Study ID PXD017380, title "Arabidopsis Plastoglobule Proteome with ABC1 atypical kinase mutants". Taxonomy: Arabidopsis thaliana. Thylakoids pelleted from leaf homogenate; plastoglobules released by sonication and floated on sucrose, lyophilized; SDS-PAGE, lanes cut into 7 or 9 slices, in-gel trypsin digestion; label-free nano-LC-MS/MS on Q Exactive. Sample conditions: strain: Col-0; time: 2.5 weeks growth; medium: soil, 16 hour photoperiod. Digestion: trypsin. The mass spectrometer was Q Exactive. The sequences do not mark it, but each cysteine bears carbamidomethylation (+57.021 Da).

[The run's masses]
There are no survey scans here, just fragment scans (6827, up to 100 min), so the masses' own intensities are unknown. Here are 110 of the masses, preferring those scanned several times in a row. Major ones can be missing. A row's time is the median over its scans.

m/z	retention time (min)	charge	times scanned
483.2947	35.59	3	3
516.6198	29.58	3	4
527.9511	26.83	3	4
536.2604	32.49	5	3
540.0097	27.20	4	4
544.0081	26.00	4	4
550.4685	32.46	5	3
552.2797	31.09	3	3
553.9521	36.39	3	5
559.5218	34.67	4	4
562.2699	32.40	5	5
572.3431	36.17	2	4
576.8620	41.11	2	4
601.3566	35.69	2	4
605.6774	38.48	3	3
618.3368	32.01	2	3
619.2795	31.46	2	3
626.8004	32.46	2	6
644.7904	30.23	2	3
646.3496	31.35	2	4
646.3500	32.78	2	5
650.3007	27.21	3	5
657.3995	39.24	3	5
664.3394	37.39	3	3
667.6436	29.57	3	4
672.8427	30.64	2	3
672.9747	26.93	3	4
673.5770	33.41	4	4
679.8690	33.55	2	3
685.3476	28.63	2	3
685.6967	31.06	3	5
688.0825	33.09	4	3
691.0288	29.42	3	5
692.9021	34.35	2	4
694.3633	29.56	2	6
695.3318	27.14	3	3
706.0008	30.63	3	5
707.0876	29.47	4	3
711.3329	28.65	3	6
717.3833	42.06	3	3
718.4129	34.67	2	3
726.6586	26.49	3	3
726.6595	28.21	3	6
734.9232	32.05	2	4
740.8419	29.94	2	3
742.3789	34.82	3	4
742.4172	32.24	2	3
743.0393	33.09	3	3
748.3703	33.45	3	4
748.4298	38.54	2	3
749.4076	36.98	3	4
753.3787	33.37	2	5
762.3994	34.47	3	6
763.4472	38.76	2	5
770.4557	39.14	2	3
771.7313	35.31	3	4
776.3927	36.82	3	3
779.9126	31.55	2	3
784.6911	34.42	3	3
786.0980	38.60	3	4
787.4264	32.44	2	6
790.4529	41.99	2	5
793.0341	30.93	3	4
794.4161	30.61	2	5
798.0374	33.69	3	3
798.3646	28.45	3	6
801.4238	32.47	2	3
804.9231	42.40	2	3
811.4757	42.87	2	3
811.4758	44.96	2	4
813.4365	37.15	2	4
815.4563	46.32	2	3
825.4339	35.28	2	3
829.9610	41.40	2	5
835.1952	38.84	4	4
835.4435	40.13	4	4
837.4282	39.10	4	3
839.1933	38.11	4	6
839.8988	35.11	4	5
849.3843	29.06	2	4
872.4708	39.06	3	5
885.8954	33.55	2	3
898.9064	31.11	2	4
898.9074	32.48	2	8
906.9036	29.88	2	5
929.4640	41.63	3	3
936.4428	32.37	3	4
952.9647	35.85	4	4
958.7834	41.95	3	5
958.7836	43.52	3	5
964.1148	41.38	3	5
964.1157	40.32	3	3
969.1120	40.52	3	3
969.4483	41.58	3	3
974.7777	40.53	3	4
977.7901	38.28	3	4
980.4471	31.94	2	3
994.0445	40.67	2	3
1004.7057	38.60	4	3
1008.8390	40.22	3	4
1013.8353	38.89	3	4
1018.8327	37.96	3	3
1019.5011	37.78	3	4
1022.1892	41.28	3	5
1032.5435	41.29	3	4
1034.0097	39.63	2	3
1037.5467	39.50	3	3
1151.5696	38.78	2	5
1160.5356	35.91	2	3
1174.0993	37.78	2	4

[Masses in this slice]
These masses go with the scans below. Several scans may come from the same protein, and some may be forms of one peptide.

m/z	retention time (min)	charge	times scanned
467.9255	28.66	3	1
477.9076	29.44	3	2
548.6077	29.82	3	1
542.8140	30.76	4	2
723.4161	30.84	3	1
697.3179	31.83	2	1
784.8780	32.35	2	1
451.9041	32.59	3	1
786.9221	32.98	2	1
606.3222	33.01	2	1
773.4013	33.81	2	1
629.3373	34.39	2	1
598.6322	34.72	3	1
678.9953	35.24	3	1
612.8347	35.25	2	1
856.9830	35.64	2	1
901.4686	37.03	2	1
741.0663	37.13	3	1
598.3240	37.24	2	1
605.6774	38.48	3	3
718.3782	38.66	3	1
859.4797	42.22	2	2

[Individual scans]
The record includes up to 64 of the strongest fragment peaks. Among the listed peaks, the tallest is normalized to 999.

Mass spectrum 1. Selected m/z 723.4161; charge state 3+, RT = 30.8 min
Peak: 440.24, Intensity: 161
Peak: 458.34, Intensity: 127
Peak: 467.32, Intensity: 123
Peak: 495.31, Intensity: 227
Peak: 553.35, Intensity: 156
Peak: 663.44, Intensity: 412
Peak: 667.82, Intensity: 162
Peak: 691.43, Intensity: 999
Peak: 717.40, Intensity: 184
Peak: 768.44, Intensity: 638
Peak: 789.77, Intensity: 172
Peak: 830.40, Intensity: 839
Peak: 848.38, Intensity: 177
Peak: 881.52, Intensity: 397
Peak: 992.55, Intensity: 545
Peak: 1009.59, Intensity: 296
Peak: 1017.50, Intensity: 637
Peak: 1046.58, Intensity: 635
Marked peaks:
495.31	b5
553.35	y5
663.44	a7
691.43	b7
768.44	y7
881.52	y8
992.55	y9-NH3
1009.59	y9
1046.58	b11
Best candidate: AGRPIPVPNSGIQISQLGHVK, probability 90%

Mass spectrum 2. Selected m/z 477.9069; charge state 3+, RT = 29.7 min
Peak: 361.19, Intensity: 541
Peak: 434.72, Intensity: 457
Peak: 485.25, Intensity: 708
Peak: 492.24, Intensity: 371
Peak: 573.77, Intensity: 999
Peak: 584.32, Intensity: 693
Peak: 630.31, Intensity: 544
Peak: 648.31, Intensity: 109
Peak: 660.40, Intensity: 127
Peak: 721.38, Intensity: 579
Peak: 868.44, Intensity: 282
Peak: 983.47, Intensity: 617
Marked peaks:
361.19	y7²⁺
434.72	y8²⁺
485.25	y5
492.24	y9²⁺
573.77	y10²⁺
584.32	y6
630.31	y11²⁺
721.38	y7
868.44	y8
983.47	y9
Best candidate: TALYDFHVAH[Oxidation]GGK, probability 55%

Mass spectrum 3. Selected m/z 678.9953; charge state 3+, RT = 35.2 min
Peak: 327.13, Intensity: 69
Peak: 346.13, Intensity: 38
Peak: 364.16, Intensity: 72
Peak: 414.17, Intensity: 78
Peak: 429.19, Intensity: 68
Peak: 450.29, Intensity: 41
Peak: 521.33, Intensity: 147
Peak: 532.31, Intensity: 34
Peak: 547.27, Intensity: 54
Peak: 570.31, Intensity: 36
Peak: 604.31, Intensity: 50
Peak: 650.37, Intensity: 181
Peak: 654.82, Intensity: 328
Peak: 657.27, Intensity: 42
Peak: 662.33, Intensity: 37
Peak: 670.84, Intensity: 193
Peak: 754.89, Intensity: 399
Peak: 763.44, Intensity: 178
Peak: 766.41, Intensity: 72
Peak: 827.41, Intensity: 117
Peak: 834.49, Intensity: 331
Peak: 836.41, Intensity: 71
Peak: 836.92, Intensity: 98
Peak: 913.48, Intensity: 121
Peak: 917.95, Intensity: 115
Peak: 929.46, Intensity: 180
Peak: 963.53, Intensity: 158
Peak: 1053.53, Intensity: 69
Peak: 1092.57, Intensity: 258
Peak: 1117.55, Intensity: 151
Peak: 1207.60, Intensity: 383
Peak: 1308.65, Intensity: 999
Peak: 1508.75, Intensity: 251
Marked peaks:
327.13	int. YY
364.16	b3
414.17	int. YYS
450.29	y3
521.33	y4
604.31	y10²⁺
650.37	y5
654.82	y11²⁺
754.89	y13²⁺
763.44	y6
827.41	y14-H2O²⁺
834.49	y7
836.41	y14²⁺
917.95	y15²⁺
963.53	y8
1092.57	y9
1207.60	y10
1308.65	y11
1508.75	y13
Best candidate: AEYYSITDEEALEAFKR, probability 99%

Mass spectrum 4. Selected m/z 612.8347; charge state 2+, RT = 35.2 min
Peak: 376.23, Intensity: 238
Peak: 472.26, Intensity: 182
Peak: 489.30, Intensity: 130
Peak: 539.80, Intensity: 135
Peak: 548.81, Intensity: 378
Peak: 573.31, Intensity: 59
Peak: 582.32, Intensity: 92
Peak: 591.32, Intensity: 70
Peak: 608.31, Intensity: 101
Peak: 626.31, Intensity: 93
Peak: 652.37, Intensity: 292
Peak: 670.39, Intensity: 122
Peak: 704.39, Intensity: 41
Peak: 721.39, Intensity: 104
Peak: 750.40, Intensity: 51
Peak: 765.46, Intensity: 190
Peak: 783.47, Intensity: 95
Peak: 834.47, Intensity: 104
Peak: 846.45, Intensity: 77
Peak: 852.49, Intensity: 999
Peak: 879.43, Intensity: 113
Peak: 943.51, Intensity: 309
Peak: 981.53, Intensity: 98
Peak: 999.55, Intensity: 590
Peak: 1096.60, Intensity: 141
Marked peaks:
376.23	y3
489.30	y4
539.80	y9-H2O²⁺
548.81	y9²⁺
573.31	b6
608.31	int. PFSLY
652.37	y5
721.39	int. PFSLYL
765.46	y6
834.47	y7-H2O
852.49	y7
999.55	y8
1096.60	y9
Best candidate: GAPFSLYLTQK, probability 99%

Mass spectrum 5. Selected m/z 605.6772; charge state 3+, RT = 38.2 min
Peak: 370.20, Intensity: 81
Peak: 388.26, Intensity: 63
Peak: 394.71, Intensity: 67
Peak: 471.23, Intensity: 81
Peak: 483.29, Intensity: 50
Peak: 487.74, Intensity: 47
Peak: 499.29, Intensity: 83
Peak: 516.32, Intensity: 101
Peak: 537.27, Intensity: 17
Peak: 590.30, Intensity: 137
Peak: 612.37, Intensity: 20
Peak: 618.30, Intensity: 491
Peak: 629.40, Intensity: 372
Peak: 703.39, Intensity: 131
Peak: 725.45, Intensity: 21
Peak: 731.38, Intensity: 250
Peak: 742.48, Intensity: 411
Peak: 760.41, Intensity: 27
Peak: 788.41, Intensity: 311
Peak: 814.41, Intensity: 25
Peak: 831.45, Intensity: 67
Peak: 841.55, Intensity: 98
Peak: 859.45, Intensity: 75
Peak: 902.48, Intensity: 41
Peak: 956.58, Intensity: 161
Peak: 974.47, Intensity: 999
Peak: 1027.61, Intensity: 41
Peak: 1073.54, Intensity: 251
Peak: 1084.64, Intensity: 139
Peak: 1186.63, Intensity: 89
Marked peaks:
388.26	y3
394.71	b8²⁺
471.23	b5
483.29	int. ILQQ
487.74	b10²⁺
499.29	y4-NH3
516.32	y4
537.27	b11²⁺
590.30	a6
612.37	y5-NH3
618.30	b6
629.40	y5
703.39	a7
725.45	y6-NH3
731.38	b7
742.48	y6
760.41	a8
788.41	b8
831.45	a9
841.55	y7
859.45	b9
956.58	y8
974.47	b10
1027.61	y9
1073.54	b11
1084.64	y10
1186.63	b12
Best candidate: RAEGGFLGADVILQQLK, probability 99%

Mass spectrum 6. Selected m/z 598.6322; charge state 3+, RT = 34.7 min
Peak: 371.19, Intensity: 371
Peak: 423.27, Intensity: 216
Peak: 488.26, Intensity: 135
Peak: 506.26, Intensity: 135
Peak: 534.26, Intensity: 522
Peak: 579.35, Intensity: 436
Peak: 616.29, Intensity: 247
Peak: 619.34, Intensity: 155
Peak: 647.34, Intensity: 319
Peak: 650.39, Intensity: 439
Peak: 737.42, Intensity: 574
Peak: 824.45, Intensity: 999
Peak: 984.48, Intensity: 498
Marked peaks:
371.19	b3
423.27	y3
506.26	a4
534.26	b4
579.35	y5
647.34	b5
650.39	y6
737.42	y7
824.45	y8
984.48	y9
Best candidate: LEQYIYCSSAGVYLK, probability 99%

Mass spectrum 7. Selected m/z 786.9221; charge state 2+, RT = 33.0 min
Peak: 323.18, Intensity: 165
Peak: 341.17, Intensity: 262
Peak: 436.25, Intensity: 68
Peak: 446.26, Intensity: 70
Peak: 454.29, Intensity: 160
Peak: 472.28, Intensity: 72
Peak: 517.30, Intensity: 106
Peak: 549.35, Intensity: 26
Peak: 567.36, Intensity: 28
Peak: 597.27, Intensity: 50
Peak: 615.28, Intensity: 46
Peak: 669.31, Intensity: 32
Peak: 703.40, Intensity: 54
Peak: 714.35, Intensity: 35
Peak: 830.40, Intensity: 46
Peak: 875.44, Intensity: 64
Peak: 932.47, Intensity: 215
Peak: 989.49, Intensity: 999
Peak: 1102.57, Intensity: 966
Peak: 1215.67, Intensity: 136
Marked peaks:
875.44	y10
932.47	y11
989.49	y12
1102.57	y13
Best candidate: VEKNLGGGGDGGGIKSK, probability 90%

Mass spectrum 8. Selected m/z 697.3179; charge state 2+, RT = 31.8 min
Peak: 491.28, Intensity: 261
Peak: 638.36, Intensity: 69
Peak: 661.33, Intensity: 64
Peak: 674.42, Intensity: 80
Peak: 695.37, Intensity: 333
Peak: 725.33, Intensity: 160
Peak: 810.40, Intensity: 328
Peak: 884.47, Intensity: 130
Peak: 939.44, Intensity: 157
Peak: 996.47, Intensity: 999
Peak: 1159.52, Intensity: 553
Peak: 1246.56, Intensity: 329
Marked peaks:
491.28	y5
638.36	y6
695.37	y7
810.40	y8
939.44	y9
996.47	y10
1159.52	y11
1246.56	y12
Best candidate: FSYGEDGFGTVSK, probability 99%

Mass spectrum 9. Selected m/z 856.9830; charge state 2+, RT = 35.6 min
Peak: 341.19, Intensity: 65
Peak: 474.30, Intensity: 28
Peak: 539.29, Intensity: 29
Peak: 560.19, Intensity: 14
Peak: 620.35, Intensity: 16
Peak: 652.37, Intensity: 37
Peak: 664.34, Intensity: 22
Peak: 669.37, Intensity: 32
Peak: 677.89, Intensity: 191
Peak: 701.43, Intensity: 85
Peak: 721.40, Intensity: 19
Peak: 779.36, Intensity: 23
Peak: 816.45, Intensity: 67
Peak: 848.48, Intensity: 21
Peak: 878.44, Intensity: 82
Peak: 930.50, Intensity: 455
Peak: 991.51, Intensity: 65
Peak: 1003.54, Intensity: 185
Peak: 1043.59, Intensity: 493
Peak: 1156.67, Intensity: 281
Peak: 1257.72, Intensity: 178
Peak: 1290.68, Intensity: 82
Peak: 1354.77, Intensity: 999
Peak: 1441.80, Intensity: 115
Marked peaks:
474.30	y4
539.29	b6-H2O
652.37	b7-H2O
669.37	y12-NH3²⁺
677.89	y12²⁺
701.43	y6
721.40	y13²⁺
816.45	y7
848.48	precursor-NH3²⁺
930.50	y8
1043.59	y9
1156.67	y10
1257.72	y11
1354.77	y12
1441.80	y13
Best candidate: IGTSPTLINDNLSVIR, probability 99%

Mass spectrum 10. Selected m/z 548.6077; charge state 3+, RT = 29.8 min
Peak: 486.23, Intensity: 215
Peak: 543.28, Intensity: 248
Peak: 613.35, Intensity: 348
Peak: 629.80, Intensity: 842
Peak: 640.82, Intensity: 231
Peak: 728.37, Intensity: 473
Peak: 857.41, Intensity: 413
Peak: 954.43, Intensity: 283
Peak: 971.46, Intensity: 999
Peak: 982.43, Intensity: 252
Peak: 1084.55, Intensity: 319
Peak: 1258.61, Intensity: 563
Marked peaks:
486.23	y7²⁺
613.35	y4
629.80	y10²⁺
728.37	y5
857.41	y6
954.43	y7-NH3
971.46	y7
1084.55	y8
1258.61	y10
Best candidate: GITNSSLNEDYFKR, probability 90%

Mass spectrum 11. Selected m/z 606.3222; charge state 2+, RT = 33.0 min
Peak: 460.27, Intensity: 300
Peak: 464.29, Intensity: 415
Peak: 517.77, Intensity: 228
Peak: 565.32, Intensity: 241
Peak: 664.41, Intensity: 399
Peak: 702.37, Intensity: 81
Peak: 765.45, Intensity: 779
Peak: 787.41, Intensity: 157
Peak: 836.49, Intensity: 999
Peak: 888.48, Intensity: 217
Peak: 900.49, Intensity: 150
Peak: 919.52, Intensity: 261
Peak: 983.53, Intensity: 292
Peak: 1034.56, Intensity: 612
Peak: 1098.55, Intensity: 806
Marked peaks:
464.29	y4
664.41	y6
765.45	y7
836.49	y8
919.52	y9-CH4SO
983.53	y9
1034.56	y10-CH4SO
1098.55	y10
Best candidate: IDM[Oxidation]ATTVLGFK, probability 99%

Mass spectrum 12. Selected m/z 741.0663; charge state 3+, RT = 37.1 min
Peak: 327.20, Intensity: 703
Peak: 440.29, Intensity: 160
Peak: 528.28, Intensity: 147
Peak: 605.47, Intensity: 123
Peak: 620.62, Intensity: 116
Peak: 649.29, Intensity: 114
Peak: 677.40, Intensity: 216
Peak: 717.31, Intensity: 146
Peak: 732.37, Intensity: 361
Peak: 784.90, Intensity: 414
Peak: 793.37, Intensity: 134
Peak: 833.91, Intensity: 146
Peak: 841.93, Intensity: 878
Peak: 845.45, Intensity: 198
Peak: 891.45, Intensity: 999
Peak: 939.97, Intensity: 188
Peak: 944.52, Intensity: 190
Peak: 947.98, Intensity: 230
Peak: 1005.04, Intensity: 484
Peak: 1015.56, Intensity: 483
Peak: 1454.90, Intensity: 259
Marked peaks:
327.20	b3
440.29	b4
528.28	y4
732.37	y6
784.90	y15²⁺
841.93	y16²⁺
845.45	y7
891.45	y17²⁺
944.52	y8
947.98	y18²⁺
1015.56	y9
Best candidate: NVLIVNTNSGGHAVIGFYFAK, probability 90%

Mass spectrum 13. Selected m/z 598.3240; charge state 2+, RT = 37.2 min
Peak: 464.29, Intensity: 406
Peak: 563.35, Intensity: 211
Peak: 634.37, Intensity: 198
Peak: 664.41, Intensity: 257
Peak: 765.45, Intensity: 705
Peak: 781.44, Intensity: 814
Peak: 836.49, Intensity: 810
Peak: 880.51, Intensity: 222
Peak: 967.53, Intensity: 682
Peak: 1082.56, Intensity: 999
Compared with scan 11, the neutral mass is about 16.00 Da lighter. Recurring here: that scan's y4, y6, y7 and y8. Shifted by that mass: that scan's y9 to 967.53, y10 to 1082.56.
Marked peaks:
464.29	y4
664.41	y6
765.45	y7
836.49	y8
967.53	y9
1082.56	y10
Best candidate: IDMATTVLGFK, probability 99%

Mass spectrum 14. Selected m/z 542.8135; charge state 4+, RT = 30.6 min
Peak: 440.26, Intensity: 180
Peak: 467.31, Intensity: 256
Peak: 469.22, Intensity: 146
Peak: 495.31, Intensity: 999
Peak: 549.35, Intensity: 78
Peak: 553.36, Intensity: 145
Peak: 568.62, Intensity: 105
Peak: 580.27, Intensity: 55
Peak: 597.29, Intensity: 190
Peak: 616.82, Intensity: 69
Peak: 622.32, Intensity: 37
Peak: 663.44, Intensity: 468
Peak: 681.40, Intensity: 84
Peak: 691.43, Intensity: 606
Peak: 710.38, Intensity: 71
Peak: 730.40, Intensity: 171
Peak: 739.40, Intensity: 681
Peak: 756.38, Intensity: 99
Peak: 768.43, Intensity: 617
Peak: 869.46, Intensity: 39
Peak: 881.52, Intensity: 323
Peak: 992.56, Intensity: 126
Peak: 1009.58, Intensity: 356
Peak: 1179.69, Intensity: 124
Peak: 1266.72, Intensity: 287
Same neutral mass as scan 1, at another charge and at about the same time. The peaks in common include that scan's b5, b7, y5, y7, y8 and y9.
Marked peaks:
440.26	y4
467.31	a5
495.31	b5
553.36	y5
681.40	y6
691.43	b7
730.40	y14-H2O²⁺
739.40	y14²⁺
768.43	y7
881.52	y8
992.56	y9-NH3
1009.58	y9
1179.69	y11
1266.72	y12
Best candidate: AGRPIPVPNSGIQISQLGHVK, probability 99%

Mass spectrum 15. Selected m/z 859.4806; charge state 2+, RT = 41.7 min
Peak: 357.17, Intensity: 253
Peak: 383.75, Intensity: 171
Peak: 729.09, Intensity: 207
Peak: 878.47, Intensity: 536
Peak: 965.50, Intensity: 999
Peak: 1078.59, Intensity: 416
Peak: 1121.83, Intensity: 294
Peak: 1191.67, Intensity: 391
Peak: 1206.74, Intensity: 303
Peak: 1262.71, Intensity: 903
Marked peaks:
878.47	y8
965.50	y9
1078.59	y10
1191.67	y11
1262.71	y12
Best candidate: ELNVALLSPFTIASSR, probability 90%

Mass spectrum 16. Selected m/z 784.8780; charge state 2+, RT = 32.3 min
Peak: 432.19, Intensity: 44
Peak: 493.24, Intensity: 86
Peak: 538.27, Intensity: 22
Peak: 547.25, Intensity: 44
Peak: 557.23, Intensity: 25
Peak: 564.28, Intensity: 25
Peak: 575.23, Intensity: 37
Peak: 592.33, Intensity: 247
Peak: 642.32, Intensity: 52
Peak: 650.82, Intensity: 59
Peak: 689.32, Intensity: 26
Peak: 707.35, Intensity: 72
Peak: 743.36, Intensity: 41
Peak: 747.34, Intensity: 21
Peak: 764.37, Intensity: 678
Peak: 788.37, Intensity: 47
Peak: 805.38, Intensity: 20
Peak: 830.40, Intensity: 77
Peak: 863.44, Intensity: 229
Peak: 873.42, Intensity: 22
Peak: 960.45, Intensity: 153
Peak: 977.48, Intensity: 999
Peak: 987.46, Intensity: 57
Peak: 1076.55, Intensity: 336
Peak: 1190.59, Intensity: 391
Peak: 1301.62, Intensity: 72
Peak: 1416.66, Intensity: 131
Marked peaks:
650.82	y12-H2O²⁺
707.35	y6
747.34	y7-NH3
764.37	y7
805.38	b7
863.44	y8
960.45	y9-NH3
977.48	y9
1076.55	y10
1190.59	y11
1301.62	y12-NH3
Best candidate: YSQNVNVGDVFNGR, probability 99%

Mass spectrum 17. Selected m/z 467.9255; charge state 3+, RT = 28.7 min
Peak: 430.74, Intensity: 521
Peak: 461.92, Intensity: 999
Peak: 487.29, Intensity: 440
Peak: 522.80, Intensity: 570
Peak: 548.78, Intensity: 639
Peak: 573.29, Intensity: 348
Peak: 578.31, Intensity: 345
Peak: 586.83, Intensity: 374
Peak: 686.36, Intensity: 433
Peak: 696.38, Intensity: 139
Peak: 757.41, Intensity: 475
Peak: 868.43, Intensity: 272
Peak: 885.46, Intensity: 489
Marked peaks:
430.74	y7²⁺
461.92	precursor-H2O³⁺
487.29	y8²⁺
522.80	y9²⁺
548.78	b10-H2O²⁺
578.31	y10-NH3²⁺
586.83	y10²⁺
696.38	y6-NH3
885.46	b8-NH3
Best candidate: QTQALFGRPDIR, probability 90%

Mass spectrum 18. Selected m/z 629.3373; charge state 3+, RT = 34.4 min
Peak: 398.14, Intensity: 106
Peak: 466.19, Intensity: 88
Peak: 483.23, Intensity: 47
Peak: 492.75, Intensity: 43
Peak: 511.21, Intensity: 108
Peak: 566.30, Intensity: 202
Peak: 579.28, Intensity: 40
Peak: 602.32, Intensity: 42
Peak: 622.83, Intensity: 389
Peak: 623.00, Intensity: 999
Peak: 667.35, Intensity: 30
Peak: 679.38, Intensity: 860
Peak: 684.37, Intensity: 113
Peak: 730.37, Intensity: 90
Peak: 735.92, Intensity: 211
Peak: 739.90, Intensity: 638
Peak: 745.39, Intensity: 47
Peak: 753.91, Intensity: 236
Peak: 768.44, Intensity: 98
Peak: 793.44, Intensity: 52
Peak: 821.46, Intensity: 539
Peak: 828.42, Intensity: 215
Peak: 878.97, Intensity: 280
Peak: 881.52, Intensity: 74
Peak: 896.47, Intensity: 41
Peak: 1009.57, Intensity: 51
Marked peaks:
398.14	b4-NH3
511.21	b5-NH3
566.30	y9²⁺
602.32	y5
622.83	y10²⁺
623.00	precursor-H2O³⁺
679.38	y11²⁺
735.92	y12²⁺
821.46	y14²⁺
828.42	y7
878.97	y15²⁺
Best candidate: QDGNILLFRPEENAIR via the M+1 peak, probability 99%

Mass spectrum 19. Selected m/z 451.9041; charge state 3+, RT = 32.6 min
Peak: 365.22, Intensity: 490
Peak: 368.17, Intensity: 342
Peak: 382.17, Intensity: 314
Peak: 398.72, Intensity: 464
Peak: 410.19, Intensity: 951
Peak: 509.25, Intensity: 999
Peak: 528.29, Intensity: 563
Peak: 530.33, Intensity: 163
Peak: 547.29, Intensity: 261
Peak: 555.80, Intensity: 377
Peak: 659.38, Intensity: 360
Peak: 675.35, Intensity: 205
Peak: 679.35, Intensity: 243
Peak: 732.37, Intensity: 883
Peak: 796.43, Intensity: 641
Marked peaks:
365.22	y3
368.17	int. GFY
410.19	b5
509.25	b6
528.29	y4
675.35	y5
679.35	b8
732.37	y6
Best candidate: SGGHAVIGFYFAK, probability 99%

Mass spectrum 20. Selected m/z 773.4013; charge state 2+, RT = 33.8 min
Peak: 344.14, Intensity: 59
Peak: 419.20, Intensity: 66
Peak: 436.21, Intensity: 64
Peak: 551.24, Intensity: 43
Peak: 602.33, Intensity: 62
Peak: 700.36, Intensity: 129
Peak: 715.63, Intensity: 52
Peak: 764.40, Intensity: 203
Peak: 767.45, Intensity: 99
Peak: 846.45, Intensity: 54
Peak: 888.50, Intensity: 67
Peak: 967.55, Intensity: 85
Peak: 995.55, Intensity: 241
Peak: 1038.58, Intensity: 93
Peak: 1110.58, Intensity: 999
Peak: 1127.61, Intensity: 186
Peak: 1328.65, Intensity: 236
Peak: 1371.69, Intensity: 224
Marked peaks:
344.14	b3
419.20	y3-NH3
436.21	y3
551.24	y4
700.36	b6
764.40	precursor-H2O²⁺
846.45	y7
995.55	b9
1110.58	b10
1328.65	b11
Best candidate: DLDTVRPVVDW[Dioxidation]AK, probability 40%

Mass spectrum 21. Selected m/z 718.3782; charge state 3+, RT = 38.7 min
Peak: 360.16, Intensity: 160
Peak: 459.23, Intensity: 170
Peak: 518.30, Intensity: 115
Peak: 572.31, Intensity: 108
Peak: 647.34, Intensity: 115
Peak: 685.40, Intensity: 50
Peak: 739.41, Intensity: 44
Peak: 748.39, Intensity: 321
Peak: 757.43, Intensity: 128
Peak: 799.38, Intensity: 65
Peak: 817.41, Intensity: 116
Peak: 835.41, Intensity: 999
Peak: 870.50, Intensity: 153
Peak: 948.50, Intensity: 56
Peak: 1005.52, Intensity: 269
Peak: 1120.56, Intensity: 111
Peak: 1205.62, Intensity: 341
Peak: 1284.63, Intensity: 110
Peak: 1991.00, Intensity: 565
Marked peaks:
459.23	int. PFDV
518.30	y4
572.31	int. PFDVI
647.34	y5
739.41	b7-H2O
748.39	y6
757.43	b7
817.41	y7-H2O
835.41	y7
870.50	b8
948.50	y8
1005.52	y9
1120.56	y10
1205.62	b11
Best candidate: GKPFDVIIYDGISTEETLR, probability 99%

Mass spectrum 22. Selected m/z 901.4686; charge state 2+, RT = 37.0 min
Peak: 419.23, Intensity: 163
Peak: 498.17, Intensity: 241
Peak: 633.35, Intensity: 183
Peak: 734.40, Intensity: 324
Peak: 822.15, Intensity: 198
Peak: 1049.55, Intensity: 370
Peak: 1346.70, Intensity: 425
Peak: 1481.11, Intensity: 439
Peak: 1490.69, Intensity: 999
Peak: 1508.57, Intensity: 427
Marked peaks:
419.23	y4
633.35	y6
734.40	y7
1049.55	y10
1490.69	y13
Best candidate: VLVDYYDSLTLTGNTK, probability 90%

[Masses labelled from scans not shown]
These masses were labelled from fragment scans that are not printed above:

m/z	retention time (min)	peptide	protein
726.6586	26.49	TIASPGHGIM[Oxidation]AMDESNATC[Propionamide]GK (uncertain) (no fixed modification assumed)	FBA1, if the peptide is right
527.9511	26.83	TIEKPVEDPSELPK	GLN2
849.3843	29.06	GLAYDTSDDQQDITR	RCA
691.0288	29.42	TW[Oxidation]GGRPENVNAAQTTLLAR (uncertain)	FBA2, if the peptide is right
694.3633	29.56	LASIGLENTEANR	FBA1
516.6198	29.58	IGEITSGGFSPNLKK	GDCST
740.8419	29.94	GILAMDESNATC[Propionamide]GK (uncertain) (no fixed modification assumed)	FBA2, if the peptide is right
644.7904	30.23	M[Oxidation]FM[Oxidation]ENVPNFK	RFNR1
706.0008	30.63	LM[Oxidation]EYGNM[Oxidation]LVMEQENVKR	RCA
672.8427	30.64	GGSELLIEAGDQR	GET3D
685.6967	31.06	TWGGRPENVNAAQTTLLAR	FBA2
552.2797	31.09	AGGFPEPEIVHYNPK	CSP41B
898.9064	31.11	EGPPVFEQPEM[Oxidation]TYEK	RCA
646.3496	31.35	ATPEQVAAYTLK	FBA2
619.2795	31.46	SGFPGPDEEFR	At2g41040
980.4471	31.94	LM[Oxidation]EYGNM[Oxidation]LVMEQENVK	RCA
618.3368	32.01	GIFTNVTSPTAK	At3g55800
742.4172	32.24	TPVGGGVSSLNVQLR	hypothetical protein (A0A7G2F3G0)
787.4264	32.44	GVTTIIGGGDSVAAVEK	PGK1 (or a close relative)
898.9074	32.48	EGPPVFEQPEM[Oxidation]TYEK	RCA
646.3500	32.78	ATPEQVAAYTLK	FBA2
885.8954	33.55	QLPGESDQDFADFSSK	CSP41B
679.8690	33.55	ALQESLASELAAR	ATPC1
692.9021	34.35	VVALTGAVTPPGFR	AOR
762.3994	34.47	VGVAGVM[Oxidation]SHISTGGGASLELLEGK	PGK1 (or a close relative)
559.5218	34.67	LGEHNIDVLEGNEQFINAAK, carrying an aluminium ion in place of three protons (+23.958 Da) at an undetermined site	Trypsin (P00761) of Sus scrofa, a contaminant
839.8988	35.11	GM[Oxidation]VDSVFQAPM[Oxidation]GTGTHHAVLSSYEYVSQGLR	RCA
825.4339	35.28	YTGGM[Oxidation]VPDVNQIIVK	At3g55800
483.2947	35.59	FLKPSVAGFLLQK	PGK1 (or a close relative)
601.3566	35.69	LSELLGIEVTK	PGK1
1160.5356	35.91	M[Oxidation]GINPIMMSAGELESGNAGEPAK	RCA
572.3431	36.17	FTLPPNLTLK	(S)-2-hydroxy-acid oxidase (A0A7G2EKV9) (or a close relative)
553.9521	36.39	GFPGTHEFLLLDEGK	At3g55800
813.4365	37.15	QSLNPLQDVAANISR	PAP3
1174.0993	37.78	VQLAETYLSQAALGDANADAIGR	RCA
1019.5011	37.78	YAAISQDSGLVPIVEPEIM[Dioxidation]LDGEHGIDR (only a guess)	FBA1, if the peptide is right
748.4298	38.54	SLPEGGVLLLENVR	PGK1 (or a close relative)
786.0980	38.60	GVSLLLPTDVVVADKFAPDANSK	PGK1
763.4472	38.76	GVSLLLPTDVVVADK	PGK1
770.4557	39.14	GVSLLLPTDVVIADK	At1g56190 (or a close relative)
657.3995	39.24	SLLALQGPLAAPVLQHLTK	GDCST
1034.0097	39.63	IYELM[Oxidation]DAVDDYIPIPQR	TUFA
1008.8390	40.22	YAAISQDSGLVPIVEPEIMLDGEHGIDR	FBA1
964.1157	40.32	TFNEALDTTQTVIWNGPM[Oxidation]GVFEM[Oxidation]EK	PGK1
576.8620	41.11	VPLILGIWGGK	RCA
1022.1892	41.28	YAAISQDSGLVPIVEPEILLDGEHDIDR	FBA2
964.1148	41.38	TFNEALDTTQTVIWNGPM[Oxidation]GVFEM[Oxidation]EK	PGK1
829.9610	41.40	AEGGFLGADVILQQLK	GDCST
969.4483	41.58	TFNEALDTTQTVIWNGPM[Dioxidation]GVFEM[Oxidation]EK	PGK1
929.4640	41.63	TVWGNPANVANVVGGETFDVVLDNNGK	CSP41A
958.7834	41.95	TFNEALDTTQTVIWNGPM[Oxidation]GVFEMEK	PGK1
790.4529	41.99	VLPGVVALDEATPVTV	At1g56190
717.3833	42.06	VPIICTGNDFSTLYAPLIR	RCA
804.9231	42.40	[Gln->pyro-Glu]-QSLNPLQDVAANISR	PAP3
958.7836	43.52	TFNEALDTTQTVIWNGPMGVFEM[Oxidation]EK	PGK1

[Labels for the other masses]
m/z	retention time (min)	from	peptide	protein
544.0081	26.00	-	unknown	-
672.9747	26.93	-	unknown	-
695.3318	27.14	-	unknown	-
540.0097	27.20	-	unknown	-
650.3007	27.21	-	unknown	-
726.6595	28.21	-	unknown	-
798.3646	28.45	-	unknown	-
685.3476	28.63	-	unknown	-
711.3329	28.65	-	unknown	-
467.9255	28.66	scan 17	QTQALFGRPDIR	hypothetical protein (A0A7G2E0N1)
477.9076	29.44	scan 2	TALYDFHVAH[Oxidation]GGK (uncertain)	GDCST, if the peptide is right
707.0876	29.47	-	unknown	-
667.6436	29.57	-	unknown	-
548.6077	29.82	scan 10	GITNSSLNEDYFKR	RP1
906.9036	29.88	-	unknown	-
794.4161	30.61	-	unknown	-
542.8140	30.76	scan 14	AGRPIPVPNSGIQISQLGHVK	CSP41B
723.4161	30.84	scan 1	AGRPIPVPNSGIQISQLGHVK	CSP41B
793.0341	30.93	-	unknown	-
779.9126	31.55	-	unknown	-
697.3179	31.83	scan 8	FSYGEDGFGTVSK	BCAT5
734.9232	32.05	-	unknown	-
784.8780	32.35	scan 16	YSQNVNVGDVFNGR	hypothetical protein (A0A7G2ES73)
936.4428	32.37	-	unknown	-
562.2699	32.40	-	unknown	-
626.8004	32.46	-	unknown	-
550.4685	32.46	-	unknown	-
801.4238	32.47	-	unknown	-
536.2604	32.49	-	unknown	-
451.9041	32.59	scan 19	SGGHAVIGFYFAK	CSP41A
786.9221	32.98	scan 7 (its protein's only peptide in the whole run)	VEKNLGGGGDGGGIKSK	Axoneme-associated protein MST101(2) protein (F4IV24) (rests on one peptide)
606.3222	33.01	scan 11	IDM[Oxidation]ATTVLGFK	(S)-2-hydroxy-acid oxidase (A0A7G2EKV9)
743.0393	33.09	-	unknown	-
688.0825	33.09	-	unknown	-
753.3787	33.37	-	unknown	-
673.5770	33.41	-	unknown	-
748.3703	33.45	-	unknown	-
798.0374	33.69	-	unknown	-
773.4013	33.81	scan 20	DLDTVRPVVDW[Dioxidation]AK (only a guess)	CSP41A, if the peptide is right
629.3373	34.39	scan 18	QDGNILLFRPEENAIR via the M+1 peak	BCAT5
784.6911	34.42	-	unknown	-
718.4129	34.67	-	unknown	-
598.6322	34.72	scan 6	LEQYIYCSSAGVYLK	CSP41B
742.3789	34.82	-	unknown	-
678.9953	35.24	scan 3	AEYYSITDEEALEAFKR	TSB1
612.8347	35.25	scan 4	GAPFSLYLTQK	At4g13360
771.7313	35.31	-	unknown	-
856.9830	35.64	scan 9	IGTSPTLINDNLSVIR	GET3D
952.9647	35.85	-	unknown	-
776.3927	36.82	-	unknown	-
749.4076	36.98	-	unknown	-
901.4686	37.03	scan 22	VLVDYYDSLTLTGNTK	APS3
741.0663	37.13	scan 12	NVLIVNTNSGGHAVIGFYFAK	CSP41A
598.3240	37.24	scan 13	IDMATTVLGFK	(S)-2-hydroxy-acid oxidase (A0A7G2EKV9)
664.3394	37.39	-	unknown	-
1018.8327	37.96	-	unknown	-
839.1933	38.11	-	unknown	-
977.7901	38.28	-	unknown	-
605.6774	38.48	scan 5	RAEGGFLGADVILQQLK	GDCST
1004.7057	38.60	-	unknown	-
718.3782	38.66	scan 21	GKPFDVIIYDGISTEETLR	GET3D
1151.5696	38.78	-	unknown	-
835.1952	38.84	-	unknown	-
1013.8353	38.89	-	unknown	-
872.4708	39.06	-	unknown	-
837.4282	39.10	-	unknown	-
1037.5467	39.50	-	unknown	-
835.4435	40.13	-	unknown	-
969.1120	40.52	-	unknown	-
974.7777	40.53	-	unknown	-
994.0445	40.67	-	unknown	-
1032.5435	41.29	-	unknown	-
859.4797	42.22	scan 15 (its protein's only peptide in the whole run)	ELNVALLSPFTIASSR	Dipeptide epimerase (Q9LJQ4) (rests on one peptide)
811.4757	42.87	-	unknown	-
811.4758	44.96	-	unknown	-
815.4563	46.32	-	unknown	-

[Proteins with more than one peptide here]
- Scans 1, 6 and 14: 2 peptides of Chloroplast stem-loop binding protein of 41 kDa b, chloroplastic (CSP41B, Q9SA52). These scans cover residues 155-169 and 231-251 of its 378 residues.
- Scans 8 and 18: 2 peptides of Branched-chain-amino-acid aminotransferase 5, chloroplastic (BCAT5, Q9FYA6). These scans cover residues 144-159 and 378-390 of its 415 residues.
- Scans 9 and 21: 2 peptides of ATPase GET3D, chloroplastic (GET3D, Q6DYE4). These scans cover residues 108-123 and 191-209 of its 455 residues.
- Scans 12 and 19: 2 peptides of Chloroplast stem-loop binding protein of 41 kDa a, chloroplastic (CSP41A, Q9LYA9). These scans cover residues 81-101 of its 406 residues. Scan 20 may belong here too.